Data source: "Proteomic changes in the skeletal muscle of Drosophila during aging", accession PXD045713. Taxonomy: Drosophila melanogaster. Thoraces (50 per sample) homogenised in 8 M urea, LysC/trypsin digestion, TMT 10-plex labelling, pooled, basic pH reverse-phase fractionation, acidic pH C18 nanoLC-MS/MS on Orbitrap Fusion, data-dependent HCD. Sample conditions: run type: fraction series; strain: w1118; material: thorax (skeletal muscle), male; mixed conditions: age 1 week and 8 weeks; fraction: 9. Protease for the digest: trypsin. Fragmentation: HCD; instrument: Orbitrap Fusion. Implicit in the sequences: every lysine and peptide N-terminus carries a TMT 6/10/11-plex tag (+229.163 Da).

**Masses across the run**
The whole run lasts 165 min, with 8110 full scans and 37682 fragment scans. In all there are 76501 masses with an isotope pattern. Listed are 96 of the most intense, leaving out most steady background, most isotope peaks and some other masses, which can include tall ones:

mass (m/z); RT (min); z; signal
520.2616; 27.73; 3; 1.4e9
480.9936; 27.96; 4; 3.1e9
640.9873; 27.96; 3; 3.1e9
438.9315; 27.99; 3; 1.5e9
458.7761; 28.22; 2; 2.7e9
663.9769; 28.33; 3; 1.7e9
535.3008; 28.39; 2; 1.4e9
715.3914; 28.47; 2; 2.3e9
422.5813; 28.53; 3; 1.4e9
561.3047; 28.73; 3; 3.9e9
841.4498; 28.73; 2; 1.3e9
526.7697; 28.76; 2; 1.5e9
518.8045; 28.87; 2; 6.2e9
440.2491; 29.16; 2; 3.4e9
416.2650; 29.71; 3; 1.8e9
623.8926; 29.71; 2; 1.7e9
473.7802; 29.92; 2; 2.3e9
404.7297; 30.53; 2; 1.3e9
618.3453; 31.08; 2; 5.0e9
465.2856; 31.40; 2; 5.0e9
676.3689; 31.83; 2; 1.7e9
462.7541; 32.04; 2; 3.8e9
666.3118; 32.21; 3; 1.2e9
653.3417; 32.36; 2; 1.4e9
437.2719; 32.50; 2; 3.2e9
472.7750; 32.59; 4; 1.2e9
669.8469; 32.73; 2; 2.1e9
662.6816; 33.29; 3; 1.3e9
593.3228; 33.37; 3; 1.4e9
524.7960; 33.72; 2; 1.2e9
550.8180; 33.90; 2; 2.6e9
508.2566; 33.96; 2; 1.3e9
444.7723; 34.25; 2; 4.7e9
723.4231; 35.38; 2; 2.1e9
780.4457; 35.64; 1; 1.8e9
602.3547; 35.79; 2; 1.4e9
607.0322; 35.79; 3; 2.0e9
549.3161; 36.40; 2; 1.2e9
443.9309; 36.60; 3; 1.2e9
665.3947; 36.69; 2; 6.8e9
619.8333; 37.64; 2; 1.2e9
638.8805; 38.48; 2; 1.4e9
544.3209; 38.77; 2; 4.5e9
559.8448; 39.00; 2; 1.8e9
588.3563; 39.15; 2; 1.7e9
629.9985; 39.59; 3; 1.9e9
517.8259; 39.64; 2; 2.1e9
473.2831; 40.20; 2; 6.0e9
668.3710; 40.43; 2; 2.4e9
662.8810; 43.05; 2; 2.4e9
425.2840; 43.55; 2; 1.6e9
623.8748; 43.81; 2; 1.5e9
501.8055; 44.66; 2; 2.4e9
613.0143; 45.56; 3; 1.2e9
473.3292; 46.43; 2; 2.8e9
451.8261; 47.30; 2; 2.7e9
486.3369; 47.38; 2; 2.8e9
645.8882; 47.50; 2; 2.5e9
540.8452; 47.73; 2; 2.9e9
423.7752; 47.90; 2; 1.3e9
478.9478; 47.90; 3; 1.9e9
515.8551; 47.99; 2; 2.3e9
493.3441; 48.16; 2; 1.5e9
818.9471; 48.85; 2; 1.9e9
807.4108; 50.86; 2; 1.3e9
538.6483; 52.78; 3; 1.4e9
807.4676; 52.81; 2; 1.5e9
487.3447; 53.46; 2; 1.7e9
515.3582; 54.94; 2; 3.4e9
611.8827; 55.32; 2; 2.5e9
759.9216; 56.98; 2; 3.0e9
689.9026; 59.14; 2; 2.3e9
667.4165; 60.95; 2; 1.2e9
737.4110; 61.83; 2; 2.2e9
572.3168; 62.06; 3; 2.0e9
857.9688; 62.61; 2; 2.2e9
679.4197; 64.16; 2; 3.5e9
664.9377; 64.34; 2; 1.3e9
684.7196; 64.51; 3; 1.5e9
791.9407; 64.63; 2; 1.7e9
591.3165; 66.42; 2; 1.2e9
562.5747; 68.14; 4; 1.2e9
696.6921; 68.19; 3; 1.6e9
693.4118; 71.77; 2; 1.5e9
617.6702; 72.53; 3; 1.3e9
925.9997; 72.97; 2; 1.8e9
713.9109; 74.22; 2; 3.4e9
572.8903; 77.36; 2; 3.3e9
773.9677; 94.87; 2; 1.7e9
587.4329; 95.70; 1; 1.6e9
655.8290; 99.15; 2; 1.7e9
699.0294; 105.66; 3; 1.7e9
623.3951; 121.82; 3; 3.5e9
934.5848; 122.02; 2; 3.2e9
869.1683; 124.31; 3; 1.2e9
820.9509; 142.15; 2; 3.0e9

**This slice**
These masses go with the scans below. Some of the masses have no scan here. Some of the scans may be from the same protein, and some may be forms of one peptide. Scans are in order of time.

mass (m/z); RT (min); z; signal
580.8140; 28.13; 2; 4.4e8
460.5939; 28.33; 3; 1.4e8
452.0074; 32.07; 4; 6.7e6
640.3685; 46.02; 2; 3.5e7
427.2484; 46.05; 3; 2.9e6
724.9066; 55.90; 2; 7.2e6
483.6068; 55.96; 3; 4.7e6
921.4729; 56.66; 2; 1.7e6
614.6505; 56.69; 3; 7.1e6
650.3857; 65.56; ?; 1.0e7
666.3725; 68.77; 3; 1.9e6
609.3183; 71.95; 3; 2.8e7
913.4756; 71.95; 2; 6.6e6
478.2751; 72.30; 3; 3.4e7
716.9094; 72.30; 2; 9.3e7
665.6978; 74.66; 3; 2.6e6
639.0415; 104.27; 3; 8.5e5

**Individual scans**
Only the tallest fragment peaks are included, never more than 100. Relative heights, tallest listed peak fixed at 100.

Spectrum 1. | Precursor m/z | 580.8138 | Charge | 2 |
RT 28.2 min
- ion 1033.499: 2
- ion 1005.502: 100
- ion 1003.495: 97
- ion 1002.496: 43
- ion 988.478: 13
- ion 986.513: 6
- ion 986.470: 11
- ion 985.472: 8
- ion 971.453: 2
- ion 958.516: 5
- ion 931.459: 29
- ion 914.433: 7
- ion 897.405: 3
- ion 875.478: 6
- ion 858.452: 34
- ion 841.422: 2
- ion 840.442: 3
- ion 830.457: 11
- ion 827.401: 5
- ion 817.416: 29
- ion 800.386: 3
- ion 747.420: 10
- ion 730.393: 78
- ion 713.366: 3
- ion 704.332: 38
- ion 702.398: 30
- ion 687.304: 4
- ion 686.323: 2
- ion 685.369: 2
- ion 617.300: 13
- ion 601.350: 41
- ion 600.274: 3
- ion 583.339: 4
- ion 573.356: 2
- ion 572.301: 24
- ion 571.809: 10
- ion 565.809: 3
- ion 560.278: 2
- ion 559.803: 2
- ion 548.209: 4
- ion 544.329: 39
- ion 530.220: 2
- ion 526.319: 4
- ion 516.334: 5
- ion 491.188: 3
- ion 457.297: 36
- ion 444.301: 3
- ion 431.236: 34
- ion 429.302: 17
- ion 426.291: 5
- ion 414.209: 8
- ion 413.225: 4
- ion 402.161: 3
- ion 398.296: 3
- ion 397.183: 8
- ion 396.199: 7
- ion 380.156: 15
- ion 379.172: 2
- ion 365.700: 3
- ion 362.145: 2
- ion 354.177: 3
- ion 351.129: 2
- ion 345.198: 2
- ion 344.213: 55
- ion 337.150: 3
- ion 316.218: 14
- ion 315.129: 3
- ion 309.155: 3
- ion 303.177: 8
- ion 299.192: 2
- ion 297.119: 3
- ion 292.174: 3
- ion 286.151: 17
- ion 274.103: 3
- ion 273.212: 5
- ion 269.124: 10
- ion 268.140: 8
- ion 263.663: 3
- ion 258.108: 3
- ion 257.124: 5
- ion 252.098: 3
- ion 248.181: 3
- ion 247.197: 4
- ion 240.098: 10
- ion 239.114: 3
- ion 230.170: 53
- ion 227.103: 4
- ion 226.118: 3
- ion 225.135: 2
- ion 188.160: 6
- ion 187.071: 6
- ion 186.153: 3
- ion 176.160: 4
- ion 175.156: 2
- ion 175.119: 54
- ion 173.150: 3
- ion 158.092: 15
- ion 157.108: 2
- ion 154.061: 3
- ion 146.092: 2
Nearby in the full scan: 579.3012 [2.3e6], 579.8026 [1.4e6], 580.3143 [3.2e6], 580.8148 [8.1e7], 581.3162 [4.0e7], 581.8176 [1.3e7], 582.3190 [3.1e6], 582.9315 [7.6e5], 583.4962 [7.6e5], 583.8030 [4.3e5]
Best match: NLSGEQQR
Confidence: high, 99%
From: AP-2 complex subunit alpha (AP-2alpha, P91926)
Peak labels: [(175.119, "y1"), (303.177, "y2"), (431.236, "y3"), (560.278, "y4"), (617.300, "y5"), (309.155, "y5^2+"), (704.332, "y6"), (817.416, "y7"), (344.213, "b1"), (457.297, "b2"), (544.329, "b3"), (601.350, "b4"), (730.393, "b5"), (858.452, "b6"), (986.513, "b7"), (157.108, "y1-H2O"), (158.092, "y1-NH3"), (286.151, "y2-NH3"), (413.225, "y3-H2O"), (414.209, "y3-NH3"), (600.274, "y5-NH3"), (686.323, "y6-H2O"), (687.304, "y6-NH3"), (800.386, "y7-NH3"), (526.319, "b3-H2O"), (583.339, "b4-H2O"), (713.366, "b5-NH3"), (840.442, "b6-H2O"), (841.422, "b6-NH3"), (316.218, "a1"), (429.302, "a2"), (516.334, "a3"), (573.356, "a4"), (702.398, "a5"), (830.457, "a6"), (958.516, "a7"), (571.809, "parent-H2O^2+"), (572.301, "parent-NH3^2+"), (187.071, "int. GE"), (240.098, "int. EQ-H2O"), (257.124, "int. QQ"), (258.108, "int. EQ"), (274.103, "int. SGE"), (297.119, "int. GEQ-H2O"), (315.129, "int. GEQ"), (402.161, "int. SGEQ"), (230.170, "tag ion")]

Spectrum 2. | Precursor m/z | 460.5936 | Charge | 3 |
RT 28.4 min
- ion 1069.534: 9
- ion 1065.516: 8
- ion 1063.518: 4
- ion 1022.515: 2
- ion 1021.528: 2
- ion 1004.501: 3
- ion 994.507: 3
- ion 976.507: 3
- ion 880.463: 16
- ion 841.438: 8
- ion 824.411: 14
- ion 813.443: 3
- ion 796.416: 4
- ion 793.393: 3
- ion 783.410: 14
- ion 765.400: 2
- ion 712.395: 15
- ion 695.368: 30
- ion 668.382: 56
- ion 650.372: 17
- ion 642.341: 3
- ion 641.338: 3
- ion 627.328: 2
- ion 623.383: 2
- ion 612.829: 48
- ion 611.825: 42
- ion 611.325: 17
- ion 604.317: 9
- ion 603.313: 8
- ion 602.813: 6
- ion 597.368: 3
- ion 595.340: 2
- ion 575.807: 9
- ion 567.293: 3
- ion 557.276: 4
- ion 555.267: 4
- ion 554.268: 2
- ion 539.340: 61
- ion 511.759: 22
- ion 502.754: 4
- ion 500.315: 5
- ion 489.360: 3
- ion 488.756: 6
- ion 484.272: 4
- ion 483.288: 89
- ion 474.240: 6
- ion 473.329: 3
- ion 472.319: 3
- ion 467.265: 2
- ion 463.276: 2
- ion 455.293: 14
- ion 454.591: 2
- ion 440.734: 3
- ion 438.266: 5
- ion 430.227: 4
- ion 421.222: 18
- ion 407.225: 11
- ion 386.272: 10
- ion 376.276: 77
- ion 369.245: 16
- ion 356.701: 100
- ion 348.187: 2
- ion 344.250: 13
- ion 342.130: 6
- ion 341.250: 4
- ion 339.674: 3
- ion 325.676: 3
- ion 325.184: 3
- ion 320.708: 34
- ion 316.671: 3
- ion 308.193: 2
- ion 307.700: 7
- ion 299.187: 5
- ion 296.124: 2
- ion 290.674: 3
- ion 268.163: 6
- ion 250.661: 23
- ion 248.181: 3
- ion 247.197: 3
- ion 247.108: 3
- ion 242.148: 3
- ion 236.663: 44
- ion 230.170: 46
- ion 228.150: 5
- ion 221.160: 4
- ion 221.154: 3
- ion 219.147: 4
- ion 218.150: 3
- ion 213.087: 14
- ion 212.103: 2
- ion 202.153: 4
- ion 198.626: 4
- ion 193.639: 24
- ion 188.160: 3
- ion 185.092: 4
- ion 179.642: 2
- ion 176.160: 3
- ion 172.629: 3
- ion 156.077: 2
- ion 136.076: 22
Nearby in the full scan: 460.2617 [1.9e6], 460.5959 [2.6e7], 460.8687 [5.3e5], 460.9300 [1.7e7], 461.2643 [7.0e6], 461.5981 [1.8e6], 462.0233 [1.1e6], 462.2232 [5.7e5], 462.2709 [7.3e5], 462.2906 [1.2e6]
Best match: RNPDEYK
Confidence: high, 99%
From: AP-2 complex subunit alpha (AP-2alpha, P91926)
Peak labels: [(376.276, "y1"), (539.340, "y2"), (668.382, "y3"), (783.410, "y4"), (880.463, "y5"), (440.734, "y5^2+"), (994.507, "y6"), (386.272, "b1"), (193.639, "b1^2+"), (500.315, "b2"), (250.661, "b2^2+"), (597.368, "b3"), (299.187, "b3^2+"), (712.395, "b4"), (356.701, "b4^2+"), (841.438, "b5"), (421.222, "b5^2+"), (1004.501, "b6"), (502.754, "b6^2+"), (650.372, "y3-H2O"), (765.400, "y4-H2O"), (483.288, "b2-NH3"), (242.148, "b2-NH3^2+"), (290.674, "b3-NH3^2+"), (695.368, "b4-NH3"), (348.187, "b4-NH3^2+"), (824.411, "b5-NH3"), (472.319, "a2"), (813.443, "a5"), (976.507, "a6"), (454.591, "parent-H2O^3+"), (185.092, "int. PD-CO"), (212.103, "int. NP"), (213.087, "int. PD"), (342.130, "int. PDE"), (136.076, "imm. Y"), (230.170, "tag ion")]

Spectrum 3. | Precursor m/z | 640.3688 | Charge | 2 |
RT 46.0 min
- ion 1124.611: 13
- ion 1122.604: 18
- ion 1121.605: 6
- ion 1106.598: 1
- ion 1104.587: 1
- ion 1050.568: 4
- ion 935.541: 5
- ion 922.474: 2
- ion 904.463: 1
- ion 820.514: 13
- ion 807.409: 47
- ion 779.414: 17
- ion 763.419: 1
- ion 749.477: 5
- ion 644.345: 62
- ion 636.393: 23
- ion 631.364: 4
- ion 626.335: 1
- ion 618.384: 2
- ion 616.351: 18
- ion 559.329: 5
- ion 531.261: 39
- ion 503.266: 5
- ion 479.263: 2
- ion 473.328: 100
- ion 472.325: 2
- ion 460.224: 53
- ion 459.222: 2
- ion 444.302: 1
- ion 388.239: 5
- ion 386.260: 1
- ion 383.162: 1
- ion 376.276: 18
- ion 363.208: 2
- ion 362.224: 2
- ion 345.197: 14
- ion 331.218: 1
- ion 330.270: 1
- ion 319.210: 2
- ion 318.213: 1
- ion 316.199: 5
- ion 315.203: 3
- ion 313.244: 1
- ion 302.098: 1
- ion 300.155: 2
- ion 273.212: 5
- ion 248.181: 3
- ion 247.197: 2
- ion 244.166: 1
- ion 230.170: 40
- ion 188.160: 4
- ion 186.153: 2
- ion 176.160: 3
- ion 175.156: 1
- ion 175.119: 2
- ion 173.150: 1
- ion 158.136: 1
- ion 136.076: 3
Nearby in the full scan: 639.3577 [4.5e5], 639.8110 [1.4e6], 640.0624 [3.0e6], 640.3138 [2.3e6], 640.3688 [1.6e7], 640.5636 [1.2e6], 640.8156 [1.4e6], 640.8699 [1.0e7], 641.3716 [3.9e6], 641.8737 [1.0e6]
Best match: DDALYPK
Confidence: high, 99%
From: Inactive glutathione S-transferase D3 (GstD3, Q9VG97)
Peak labels: [(376.276, "y1"), (473.328, "y2"), (636.393, "y3"), (749.477, "y4"), (820.514, "y5"), (935.541, "y6"), (345.197, "b1"), (460.224, "b2"), (531.261, "b3"), (644.345, "b4"), (807.409, "b5"), (904.463, "b6"), (618.384, "y3-H2O"), (626.335, "b4-H2O"), (503.266, "a3"), (616.351, "a4"), (779.414, "a5"), (631.364, "parent-H2O^2+"), (300.155, "int. DAL"), (136.076, "imm. Y"), (230.170, "tag ion")]

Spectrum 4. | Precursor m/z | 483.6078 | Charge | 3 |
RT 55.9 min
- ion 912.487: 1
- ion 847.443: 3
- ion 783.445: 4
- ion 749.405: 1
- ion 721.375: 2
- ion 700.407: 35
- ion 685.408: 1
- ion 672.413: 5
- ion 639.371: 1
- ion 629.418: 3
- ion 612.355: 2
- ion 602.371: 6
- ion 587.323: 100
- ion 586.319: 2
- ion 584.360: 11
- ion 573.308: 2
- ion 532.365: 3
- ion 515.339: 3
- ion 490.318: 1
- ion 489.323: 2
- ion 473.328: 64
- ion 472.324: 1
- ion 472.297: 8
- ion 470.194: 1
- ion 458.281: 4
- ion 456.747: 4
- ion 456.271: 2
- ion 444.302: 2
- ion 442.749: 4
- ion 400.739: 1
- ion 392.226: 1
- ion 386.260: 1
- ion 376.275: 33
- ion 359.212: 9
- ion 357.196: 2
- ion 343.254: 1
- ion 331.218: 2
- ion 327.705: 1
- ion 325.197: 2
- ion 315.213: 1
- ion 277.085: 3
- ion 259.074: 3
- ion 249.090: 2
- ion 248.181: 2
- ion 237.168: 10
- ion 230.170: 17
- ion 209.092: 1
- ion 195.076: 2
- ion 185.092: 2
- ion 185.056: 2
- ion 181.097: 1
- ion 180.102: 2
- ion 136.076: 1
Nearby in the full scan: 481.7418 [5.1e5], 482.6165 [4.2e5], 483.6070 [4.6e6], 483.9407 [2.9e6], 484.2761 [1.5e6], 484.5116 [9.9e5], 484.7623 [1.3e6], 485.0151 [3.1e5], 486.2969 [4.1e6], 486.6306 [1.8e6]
Best match: ELDIM[+15.9949]EPK
Confidence: high, 99%
From: 26S proteasome non-ATPase regulatory subunit 2 (Rpn1, Q9VW54)
Peak labels: [(376.275, "y1"), (473.328, "y2"), (237.168, "y2^2+"), (602.371, "y3"), (749.405, "y4"), (359.212, "b1"), (472.297, "b2"), (587.323, "b3"), (700.407, "b4"), (847.443, "b5"), (584.360, "y3-H2O"), (685.408, "y4-CH4SO"), (783.445, "b5-CH4SO"), (912.487, "b6-CH4SO"), (331.218, "a1"), (444.302, "a2"), (672.413, "a4"), (249.090, "int. M[+15.9949]E-CO"), (259.074, "int. M[+15.9949]E-H2O"), (277.085, "int. M[+15.9949]E"), (230.170, "tag ion")]

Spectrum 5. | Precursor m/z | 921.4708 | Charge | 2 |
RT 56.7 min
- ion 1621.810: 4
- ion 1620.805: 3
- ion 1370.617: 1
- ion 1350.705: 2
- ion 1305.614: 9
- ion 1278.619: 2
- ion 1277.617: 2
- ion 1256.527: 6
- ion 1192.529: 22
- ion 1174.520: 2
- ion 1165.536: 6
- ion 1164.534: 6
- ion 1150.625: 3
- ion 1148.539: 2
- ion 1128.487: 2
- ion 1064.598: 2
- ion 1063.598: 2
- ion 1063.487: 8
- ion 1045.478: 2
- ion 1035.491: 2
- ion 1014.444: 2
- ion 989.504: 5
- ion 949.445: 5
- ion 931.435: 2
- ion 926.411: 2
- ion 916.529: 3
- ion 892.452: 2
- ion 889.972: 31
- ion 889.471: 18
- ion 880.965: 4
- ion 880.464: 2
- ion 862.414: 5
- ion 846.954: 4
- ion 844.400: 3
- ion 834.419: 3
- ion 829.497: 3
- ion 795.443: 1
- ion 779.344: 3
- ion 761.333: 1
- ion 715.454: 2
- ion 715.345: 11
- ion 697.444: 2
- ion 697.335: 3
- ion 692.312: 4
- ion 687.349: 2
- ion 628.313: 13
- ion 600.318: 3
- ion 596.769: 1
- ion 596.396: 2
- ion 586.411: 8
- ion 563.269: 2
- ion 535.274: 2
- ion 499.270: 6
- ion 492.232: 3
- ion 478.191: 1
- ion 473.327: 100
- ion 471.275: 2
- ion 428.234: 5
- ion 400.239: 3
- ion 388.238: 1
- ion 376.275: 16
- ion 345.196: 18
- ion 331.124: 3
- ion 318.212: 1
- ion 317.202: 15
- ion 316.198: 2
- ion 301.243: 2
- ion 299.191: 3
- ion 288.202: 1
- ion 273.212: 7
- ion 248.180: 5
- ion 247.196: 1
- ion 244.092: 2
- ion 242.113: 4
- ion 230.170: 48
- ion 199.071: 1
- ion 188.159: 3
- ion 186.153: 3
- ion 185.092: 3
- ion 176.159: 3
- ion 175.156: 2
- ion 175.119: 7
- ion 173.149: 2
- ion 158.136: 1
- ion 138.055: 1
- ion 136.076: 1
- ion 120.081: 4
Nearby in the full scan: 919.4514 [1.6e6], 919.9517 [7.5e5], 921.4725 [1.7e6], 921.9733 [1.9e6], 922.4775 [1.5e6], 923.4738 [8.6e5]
Best match: DM[+15.9949]AESFSNEIPK
Confidence: high, 99%
From: AP-2 complex subunit alpha (AP-2alpha, P91926)
Peak labels: [(376.275, "y1"), (473.327, "y2"), (586.411, "y3"), (715.454, "y4"), (829.497, "y5"), (916.529, "y6"), (1063.598, "y7"), (1150.625, "y8"), (1350.705, "y10"), (345.196, "b1"), (492.232, "b2"), (563.269, "b3"), (692.312, "b4"), (779.344, "b5"), (926.411, "b6"), (1256.527, "b9"), (697.444, "y4-H2O"), (428.234, "b2-CH4SO"), (499.270, "b3-CH4SO"), (628.313, "b4-CH4SO"), (715.345, "b5-CH4SO"), (761.333, "b5-H2O"), (862.414, "b6-CH4SO"), (949.445, "b7-CH4SO"), (1063.487, "b8-CH4SO"), (1192.529, "b9-CH4SO"), (1305.614, "b10-CH4SO"), (317.202, "a1"), (535.274, "a3"), (889.471, "parent-CH4SO^2+"), (331.124, "int. SNE"), (478.191, "int. FSNE"), (120.081, "imm. F"), (230.170, "tag ion"), (889.972, "parent-CH4SO^2+ isotope"), (1064.598, "y7 isotope")]

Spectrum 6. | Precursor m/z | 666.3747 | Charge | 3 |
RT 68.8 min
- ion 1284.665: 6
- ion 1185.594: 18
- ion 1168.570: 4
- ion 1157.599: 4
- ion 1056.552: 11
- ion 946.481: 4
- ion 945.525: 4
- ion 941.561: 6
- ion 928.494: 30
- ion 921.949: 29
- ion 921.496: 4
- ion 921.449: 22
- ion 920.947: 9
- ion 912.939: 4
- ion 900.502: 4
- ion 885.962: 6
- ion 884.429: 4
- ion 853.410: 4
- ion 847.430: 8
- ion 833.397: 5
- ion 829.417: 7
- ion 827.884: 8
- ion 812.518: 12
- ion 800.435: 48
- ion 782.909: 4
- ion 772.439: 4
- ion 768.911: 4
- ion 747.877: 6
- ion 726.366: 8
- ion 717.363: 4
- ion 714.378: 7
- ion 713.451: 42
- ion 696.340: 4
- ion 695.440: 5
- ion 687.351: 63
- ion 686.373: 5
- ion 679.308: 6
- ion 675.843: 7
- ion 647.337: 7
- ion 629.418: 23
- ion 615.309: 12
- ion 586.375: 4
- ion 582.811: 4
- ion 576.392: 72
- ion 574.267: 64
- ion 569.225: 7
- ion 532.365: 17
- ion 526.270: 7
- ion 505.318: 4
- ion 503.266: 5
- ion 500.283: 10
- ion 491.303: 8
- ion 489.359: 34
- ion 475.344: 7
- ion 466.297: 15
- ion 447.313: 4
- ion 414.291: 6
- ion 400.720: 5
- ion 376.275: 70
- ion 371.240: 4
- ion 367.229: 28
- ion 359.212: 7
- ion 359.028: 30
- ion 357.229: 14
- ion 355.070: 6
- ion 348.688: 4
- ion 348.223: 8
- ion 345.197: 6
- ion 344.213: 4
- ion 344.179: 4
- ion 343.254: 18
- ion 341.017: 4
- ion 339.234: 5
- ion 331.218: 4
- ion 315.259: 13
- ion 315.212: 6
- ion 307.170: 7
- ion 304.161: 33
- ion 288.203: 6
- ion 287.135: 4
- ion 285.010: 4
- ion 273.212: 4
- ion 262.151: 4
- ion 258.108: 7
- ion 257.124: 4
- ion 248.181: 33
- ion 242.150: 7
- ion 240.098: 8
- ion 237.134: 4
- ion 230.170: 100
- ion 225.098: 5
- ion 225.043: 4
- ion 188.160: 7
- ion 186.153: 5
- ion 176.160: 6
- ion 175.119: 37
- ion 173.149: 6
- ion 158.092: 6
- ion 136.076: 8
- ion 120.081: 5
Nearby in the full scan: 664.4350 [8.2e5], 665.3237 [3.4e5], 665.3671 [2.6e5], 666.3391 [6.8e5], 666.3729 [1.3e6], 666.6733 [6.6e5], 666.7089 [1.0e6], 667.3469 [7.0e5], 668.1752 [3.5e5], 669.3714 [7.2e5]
Best match: DNDILQQEVHSLK
Confidence: high, 99%
From: Pericentrin-like protein, isoform F (Plp, Q400N2)
Peak labels: [(376.275, "y1"), (489.359, "y2"), (576.392, "y3"), (713.451, "y4"), (357.229, "y4^2+"), (812.518, "y5"), (941.561, "y6"), (345.197, "b1"), (574.267, "b3"), (687.351, "b4"), (800.435, "b5"), (928.494, "b6"), (1056.552, "b7"), (1185.594, "b8"), (1284.665, "b9"), (695.440, "y4-H2O"), (348.223, "y4-H2O^2+"), (1168.570, "b8-NH3"), (772.439, "a5"), (900.502, "a6"), (1157.599, "a8"), (230.170, "tag ion")]

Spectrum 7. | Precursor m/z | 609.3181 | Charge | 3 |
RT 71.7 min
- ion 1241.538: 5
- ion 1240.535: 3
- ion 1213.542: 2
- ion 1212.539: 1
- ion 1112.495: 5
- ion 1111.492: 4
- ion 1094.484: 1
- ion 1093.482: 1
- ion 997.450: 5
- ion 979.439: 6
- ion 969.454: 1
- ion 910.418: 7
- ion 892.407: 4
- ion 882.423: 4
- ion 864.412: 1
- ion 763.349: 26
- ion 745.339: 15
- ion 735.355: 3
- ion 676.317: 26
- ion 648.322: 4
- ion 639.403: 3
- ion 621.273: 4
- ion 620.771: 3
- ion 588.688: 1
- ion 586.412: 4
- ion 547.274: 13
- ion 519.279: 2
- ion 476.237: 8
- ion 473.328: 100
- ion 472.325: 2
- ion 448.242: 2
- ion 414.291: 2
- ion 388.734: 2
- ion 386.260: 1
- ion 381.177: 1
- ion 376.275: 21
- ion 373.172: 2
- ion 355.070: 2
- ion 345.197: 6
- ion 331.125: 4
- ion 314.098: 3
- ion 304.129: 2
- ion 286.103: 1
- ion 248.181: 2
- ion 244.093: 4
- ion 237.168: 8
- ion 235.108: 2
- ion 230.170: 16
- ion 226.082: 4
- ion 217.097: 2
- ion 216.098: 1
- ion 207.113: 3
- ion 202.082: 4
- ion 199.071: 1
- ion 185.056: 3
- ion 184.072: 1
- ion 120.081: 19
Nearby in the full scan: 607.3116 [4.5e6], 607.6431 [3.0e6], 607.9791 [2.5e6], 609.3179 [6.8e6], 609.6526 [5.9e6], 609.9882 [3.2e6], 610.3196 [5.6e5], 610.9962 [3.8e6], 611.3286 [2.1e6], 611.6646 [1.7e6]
Compared with scan 5, this peptide measures about 15.99 Da lighter. Shared peaks include that scan's b1, y1, y2 and y3. Shifted by that mass: that scan's b2 to 476.237, b3 to 547.274, b4 to 676.317, b5 to 763.349, b6 to 910.418.
Best match: DMAESFSNEIPK
Confidence: high, 99%
From: AP-2 complex subunit alpha (AP-2alpha, P91926)
Peak labels: [(376.275, "y1"), (473.328, "y2"), (237.168, "y2^2+"), (586.412, "y3"), (345.197, "b1"), (476.237, "b2"), (547.274, "b3"), (676.317, "b4"), (763.349, "b5"), (910.418, "b6"), (997.450, "b7"), (1111.492, "b8"), (1240.535, "b9"), (745.339, "b5-H2O"), (892.407, "b6-H2O"), (979.439, "b7-H2O"), (1093.482, "b8-H2O"), (448.242, "a2"), (519.279, "a3"), (648.322, "a4"), (735.355, "a5"), (882.423, "a6"), (969.454, "a7"), (1212.539, "a9"), (184.072, "int. SN-H2O"), (202.082, "int. SN"), (207.113, "int. SF-CO"), (216.098, "int. NE-CO"), (217.097, "int. SF-H2O"), (226.082, "int. NE-H2O"), (235.108, "int. SF"), (244.093, "int. NE"), (331.125, "int. SNE"), (120.081, "imm. F"), (230.170, "tag ion"), (1094.484, "b8-H2O isotope"), (1112.495, "b8 isotope"), (1213.542, "a9 isotope")]

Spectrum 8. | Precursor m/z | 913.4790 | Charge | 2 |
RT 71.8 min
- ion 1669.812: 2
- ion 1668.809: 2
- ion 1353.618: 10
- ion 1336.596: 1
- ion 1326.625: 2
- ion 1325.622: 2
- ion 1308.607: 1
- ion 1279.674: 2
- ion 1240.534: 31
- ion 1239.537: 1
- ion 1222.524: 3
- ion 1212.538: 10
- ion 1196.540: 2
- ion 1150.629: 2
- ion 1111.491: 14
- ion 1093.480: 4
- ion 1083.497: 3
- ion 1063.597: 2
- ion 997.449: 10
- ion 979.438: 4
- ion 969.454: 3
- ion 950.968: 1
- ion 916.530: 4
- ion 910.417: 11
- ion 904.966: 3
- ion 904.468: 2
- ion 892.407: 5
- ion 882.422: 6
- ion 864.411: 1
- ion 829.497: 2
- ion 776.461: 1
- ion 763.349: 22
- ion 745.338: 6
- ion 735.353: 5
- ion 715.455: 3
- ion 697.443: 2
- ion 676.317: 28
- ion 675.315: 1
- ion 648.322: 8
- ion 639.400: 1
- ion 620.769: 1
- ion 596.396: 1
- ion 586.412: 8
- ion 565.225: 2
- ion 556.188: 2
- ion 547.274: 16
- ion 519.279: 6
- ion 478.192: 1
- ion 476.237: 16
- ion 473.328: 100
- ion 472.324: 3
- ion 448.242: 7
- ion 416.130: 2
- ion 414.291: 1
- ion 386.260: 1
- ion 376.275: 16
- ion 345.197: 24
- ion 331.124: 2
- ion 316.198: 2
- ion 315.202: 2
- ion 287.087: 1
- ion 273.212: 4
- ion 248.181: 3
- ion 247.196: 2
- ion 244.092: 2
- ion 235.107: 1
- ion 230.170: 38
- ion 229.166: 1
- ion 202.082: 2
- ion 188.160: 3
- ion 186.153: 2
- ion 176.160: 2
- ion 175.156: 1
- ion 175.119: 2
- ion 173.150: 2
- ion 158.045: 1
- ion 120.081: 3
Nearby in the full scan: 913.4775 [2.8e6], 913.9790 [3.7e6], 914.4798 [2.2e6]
The same neutral mass as scan 7, at another charge and at about the same time. Shared peaks include scan 7's b5, b6, b7, b8, b9, y1, y2 and y3.
Best match: DMAESFSNEIPK
Confidence: fairly high, 90%
From: AP-2 complex subunit alpha (AP-2alpha, P91926)
Peak labels: [(376.275, "y1"), (473.328, "y2"), (586.412, "y3"), (715.455, "y4"), (829.497, "y5"), (916.530, "y6"), (1063.597, "y7"), (1150.629, "y8"), (1279.674, "y9"), (345.197, "b1"), (476.237, "b2"), (547.274, "b3"), (676.317, "b4"), (763.349, "b5"), (910.417, "b6"), (997.449, "b7"), (1111.491, "b8"), (1240.534, "b9"), (1353.618, "b10"), (697.443, "y4-H2O"), (745.338, "b5-H2O"), (892.407, "b6-H2O"), (979.438, "b7-H2O"), (1093.480, "b8-H2O"), (1222.524, "b9-H2O"), (1336.596, "b10-NH3"), (448.242, "a2"), (519.279, "a3"), (648.322, "a4"), (735.353, "a5"), (882.422, "a6"), (969.454, "a7"), (1083.497, "a8"), (1212.538, "a9"), (1325.622, "a10"), (904.468, "parent-H2O^2+"), (904.966, "parent-NH3^2+"), (202.082, "int. SN"), (235.107, "int. SF"), (244.092, "int. NE"), (331.124, "int. SNE"), (478.192, "int. FSNE"), (120.081, "imm. F"), (230.170, "tag ion"), (1326.625, "a10 isotope")]

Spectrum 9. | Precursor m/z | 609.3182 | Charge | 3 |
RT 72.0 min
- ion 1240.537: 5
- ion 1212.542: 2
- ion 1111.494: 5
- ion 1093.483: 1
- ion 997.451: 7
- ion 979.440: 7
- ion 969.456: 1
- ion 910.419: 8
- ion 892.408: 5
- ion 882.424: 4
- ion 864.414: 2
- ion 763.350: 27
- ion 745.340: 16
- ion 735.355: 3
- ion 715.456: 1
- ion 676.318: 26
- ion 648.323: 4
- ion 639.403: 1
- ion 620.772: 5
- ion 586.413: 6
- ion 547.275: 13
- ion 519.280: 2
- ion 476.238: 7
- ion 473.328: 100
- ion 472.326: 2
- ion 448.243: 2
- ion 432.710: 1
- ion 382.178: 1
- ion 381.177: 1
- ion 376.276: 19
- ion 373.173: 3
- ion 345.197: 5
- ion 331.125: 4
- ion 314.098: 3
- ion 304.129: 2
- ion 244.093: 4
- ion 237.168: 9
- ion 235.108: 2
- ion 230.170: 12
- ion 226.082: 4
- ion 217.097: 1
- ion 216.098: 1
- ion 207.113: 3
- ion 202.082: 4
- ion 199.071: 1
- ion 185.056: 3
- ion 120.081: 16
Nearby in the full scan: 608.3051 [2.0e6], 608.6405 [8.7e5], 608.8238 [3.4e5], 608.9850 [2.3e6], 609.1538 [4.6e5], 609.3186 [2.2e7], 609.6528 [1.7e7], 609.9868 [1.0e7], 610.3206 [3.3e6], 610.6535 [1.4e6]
The same precursor as scan 7 and at about the same time. The peaks in common include scan 7's b6, b7, b8, b9, y1, y2, y2^2+ and y3.
Best match: DMAESFSNEIPK
Confidence: high, 99%
From: AP-2 complex subunit alpha (AP-2alpha, P91926)
Peak labels: [(376.276, "y1"), (473.328, "y2"), (237.168, "y2^2+"), (586.413, "y3"), (715.456, "y4"), (345.197, "b1"), (476.238, "b2"), (547.275, "b3"), (676.318, "b4"), (763.350, "b5"), (910.419, "b6"), (997.451, "b7"), (1111.494, "b8"), (1240.537, "b9"), (745.340, "b5-H2O"), (892.408, "b6-H2O"), (979.440, "b7-H2O"), (1093.483, "b8-H2O"), (448.243, "a2"), (519.280, "a3"), (648.323, "a4"), (735.355, "a5"), (882.424, "a6"), (969.456, "a7"), (1212.542, "a9"), (202.082, "int. SN"), (207.113, "int. SF-CO"), (216.098, "int. NE-CO"), (217.097, "int. SF-H2O"), (226.082, "int. NE-H2O"), (235.108, "int. SF"), (244.093, "int. NE"), (331.125, "int. SNE"), (120.081, "imm. F"), (230.170, "tag ion")]

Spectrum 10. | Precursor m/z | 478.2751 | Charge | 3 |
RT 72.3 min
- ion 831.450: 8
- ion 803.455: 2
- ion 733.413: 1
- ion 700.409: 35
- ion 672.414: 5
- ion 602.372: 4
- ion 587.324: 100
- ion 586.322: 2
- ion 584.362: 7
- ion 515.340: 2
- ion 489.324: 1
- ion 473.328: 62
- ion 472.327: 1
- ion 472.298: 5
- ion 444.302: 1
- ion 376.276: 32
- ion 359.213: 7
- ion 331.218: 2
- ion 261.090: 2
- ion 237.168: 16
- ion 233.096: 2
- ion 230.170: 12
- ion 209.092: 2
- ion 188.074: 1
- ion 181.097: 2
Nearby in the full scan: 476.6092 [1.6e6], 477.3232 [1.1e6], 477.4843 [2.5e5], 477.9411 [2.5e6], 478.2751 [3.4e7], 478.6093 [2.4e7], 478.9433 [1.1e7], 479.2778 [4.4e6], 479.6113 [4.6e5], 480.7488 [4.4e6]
Relative to scan 4, this peptide measures about 16.00 Da lighter. Recurring here: that scan's b1, b2, b3, b4, y1, y2, y2^2+ and y3. Shifted by that mass: scan 4's b5 to 831.450, y4 to 733.413.
Best match: ELDIMEPK
Confidence: high, 99%
From: 26S proteasome non-ATPase regulatory subunit 2 (Rpn1, Q9VW54)
Peak labels: [(376.276, "y1"), (473.328, "y2"), (237.168, "y2^2+"), (602.372, "y3"), (733.413, "y4"), (359.213, "b1"), (472.298, "b2"), (587.324, "b3"), (700.409, "b4"), (831.450, "b5"), (584.362, "y3-H2O"), (331.218, "a1"), (444.302, "a2"), (672.414, "a4"), (803.455, "a5"), (233.096, "int. ME-CO"), (261.090, "int. ME"), (230.170, "tag ion")]

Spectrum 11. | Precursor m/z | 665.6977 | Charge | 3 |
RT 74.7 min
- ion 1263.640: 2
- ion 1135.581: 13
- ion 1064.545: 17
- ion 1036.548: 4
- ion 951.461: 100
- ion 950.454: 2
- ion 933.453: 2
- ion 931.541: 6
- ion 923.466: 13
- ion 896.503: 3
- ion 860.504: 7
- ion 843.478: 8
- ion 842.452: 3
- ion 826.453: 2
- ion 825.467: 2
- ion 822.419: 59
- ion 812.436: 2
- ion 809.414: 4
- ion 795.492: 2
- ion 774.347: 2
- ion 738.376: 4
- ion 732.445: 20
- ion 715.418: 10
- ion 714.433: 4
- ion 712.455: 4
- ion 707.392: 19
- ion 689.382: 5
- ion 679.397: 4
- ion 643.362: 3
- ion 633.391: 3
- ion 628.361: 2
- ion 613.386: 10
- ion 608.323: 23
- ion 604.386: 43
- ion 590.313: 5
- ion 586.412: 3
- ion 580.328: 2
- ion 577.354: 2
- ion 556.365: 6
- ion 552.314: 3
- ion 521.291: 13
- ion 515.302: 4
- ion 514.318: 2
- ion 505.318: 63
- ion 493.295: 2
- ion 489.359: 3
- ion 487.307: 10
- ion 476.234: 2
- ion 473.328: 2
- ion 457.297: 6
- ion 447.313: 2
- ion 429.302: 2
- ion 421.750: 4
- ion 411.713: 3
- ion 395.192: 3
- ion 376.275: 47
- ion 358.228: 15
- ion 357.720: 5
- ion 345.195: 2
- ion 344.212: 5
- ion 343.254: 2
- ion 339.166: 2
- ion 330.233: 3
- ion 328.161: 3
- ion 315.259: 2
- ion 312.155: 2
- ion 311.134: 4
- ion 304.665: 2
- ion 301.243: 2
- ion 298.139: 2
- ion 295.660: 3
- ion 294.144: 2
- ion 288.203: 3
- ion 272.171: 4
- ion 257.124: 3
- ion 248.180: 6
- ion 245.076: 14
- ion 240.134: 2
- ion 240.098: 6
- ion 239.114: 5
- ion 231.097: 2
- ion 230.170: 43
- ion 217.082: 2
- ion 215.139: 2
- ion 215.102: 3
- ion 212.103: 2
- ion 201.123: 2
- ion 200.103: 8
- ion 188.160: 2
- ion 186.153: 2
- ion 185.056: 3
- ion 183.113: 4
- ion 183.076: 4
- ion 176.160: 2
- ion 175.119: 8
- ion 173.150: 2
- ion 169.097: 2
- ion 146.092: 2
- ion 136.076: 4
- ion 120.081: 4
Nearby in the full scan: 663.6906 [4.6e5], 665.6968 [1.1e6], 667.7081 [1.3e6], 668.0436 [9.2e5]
Best match: QYSVDEIAQQVEK
Confidence: high, 99%
From: Pericentrin-like protein, isoform F (Plp, Q400N2)
Peak labels: [(376.275, "y1"), (505.318, "y2"), (604.386, "y3"), (732.445, "y4"), (860.504, "y5"), (931.541, "y6"), (358.228, "b1"), (521.291, "b2"), (608.323, "b3"), (707.392, "b4"), (822.419, "b5"), (951.461, "b6"), (1064.545, "b7"), (1135.581, "b8"), (1263.640, "b9"), (487.307, "y2-H2O"), (714.433, "y4-H2O"), (715.418, "y4-NH3"), (357.720, "y4-H2O^2+"), (843.478, "y5-NH3"), (421.750, "y5-H2O^2+"), (590.313, "b3-H2O"), (689.382, "b4-H2O"), (933.453, "b6-H2O"), (330.233, "a1"), (493.295, "a2"), (580.328, "a3"), (679.397, "a4"), (923.466, "a6"), (1036.548, "a7"), (200.103, "int. AQ"), (215.102, "int. VD"), (217.082, "int. DE-CO"), (245.076, "int. DE"), (257.124, "int. QQ"), (328.161, "int. AQQ"), (136.076, "imm. Y"), (230.170, "tag ion")]

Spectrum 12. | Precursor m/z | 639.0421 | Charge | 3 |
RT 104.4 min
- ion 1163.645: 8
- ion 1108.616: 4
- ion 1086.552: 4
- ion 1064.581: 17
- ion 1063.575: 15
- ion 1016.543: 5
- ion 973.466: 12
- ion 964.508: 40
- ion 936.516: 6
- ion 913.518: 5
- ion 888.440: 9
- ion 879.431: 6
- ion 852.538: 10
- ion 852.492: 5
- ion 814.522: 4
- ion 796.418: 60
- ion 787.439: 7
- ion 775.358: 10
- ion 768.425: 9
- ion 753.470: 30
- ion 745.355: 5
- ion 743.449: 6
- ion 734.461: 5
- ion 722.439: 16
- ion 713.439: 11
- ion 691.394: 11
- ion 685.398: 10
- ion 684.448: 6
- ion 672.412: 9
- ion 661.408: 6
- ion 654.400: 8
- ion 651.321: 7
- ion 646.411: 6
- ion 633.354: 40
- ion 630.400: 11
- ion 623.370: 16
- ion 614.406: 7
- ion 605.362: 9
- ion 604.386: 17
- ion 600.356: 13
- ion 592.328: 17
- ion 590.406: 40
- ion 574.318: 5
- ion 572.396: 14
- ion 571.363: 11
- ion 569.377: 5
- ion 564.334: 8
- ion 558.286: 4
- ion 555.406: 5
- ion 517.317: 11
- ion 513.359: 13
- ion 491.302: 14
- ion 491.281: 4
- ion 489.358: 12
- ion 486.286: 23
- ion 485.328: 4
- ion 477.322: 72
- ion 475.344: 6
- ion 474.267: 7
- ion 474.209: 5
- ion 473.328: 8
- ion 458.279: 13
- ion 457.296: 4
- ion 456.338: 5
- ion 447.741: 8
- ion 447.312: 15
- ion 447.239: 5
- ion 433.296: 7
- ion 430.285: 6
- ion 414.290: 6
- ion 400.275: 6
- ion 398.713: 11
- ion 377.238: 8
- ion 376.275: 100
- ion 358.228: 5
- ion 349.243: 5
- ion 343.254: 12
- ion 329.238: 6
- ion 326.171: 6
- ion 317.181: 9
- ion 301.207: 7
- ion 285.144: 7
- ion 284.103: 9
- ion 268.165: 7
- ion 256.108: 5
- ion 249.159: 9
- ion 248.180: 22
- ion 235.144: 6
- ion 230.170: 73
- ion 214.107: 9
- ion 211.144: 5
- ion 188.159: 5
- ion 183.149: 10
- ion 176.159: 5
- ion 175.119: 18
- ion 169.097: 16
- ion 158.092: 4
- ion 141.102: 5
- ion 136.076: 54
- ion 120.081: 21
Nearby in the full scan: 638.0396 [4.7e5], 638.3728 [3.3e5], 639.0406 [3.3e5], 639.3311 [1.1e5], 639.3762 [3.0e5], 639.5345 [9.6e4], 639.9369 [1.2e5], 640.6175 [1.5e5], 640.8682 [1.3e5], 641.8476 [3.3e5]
Best match: QQFYPAVVYITK
Confidence: high, 99%
From: E3 ubiquitin-protein ligase HRD1 (sip3, Q95SP2)
Peak labels: [(376.275, "y1"), (477.322, "y2"), (590.406, "y3"), (753.470, "y4"), (377.238, "y4^2+"), (852.538, "y5"), (358.228, "b1"), (486.286, "b2"), (633.354, "b3"), (796.418, "b4"), (964.508, "b6"), (1063.575, "b7"), (572.396, "y3-H2O"), (605.362, "a3"), (768.425, "a4"), (936.516, "a6"), (141.102, "int. PA-CO"), (169.097, "int. PA"), (268.165, "int. PAV"), (120.081, "imm. F"), (136.076, "imm. Y"), (230.170, "tag ion"), (1064.581, "b7 isotope")]

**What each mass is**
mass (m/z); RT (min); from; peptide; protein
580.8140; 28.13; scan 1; NLSGEQQR; AP-2alpha
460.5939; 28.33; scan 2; RNPDEYK; AP-2alpha
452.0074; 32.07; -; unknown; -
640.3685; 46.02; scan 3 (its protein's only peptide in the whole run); DDALYPK; GstD3 (rests on one peptide)
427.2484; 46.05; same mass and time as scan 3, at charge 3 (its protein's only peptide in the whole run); DDALYPK; GstD3 (rests on one peptide)
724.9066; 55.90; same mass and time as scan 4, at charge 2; ELDIM[+15.9949]EPK; Rpn1
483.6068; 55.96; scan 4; ELDIM[+15.9949]EPK; Rpn1
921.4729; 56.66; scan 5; DM[+15.9949]AESFSNEIPK; AP-2alpha
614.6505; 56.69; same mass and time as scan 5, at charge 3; DM[+15.9949]AESFSNEIPK; AP-2alpha
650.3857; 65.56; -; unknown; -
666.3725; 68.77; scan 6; DNDILQQEVHSLK; Plp
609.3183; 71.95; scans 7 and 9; DMAESFSNEIPK; AP-2alpha
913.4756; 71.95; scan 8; DMAESFSNEIPK; AP-2alpha
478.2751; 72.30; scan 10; ELDIMEPK; Rpn1
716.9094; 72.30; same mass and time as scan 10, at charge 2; ELDIMEPK; Rpn1
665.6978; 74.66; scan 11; QYSVDEIAQQVEK; Plp
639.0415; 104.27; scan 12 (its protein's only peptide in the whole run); QQFYPAVVYITK; sip3 (rests on one peptide)

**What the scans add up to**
- Scans 1, 2, 5, 7, 8 and 9: 3 peptides of AP-2 complex subunit alpha (AP-2alpha, P91926). These scans cover residues 141-152, 216-222 and 844-851 of its 940 residues.
- Scans 6 and 11: 2 peptides of Pericentrin-like protein, isoform F (Plp, Q400N2). These scans cover residues 1659-1671 and 2281-2293 of its 2895 residues.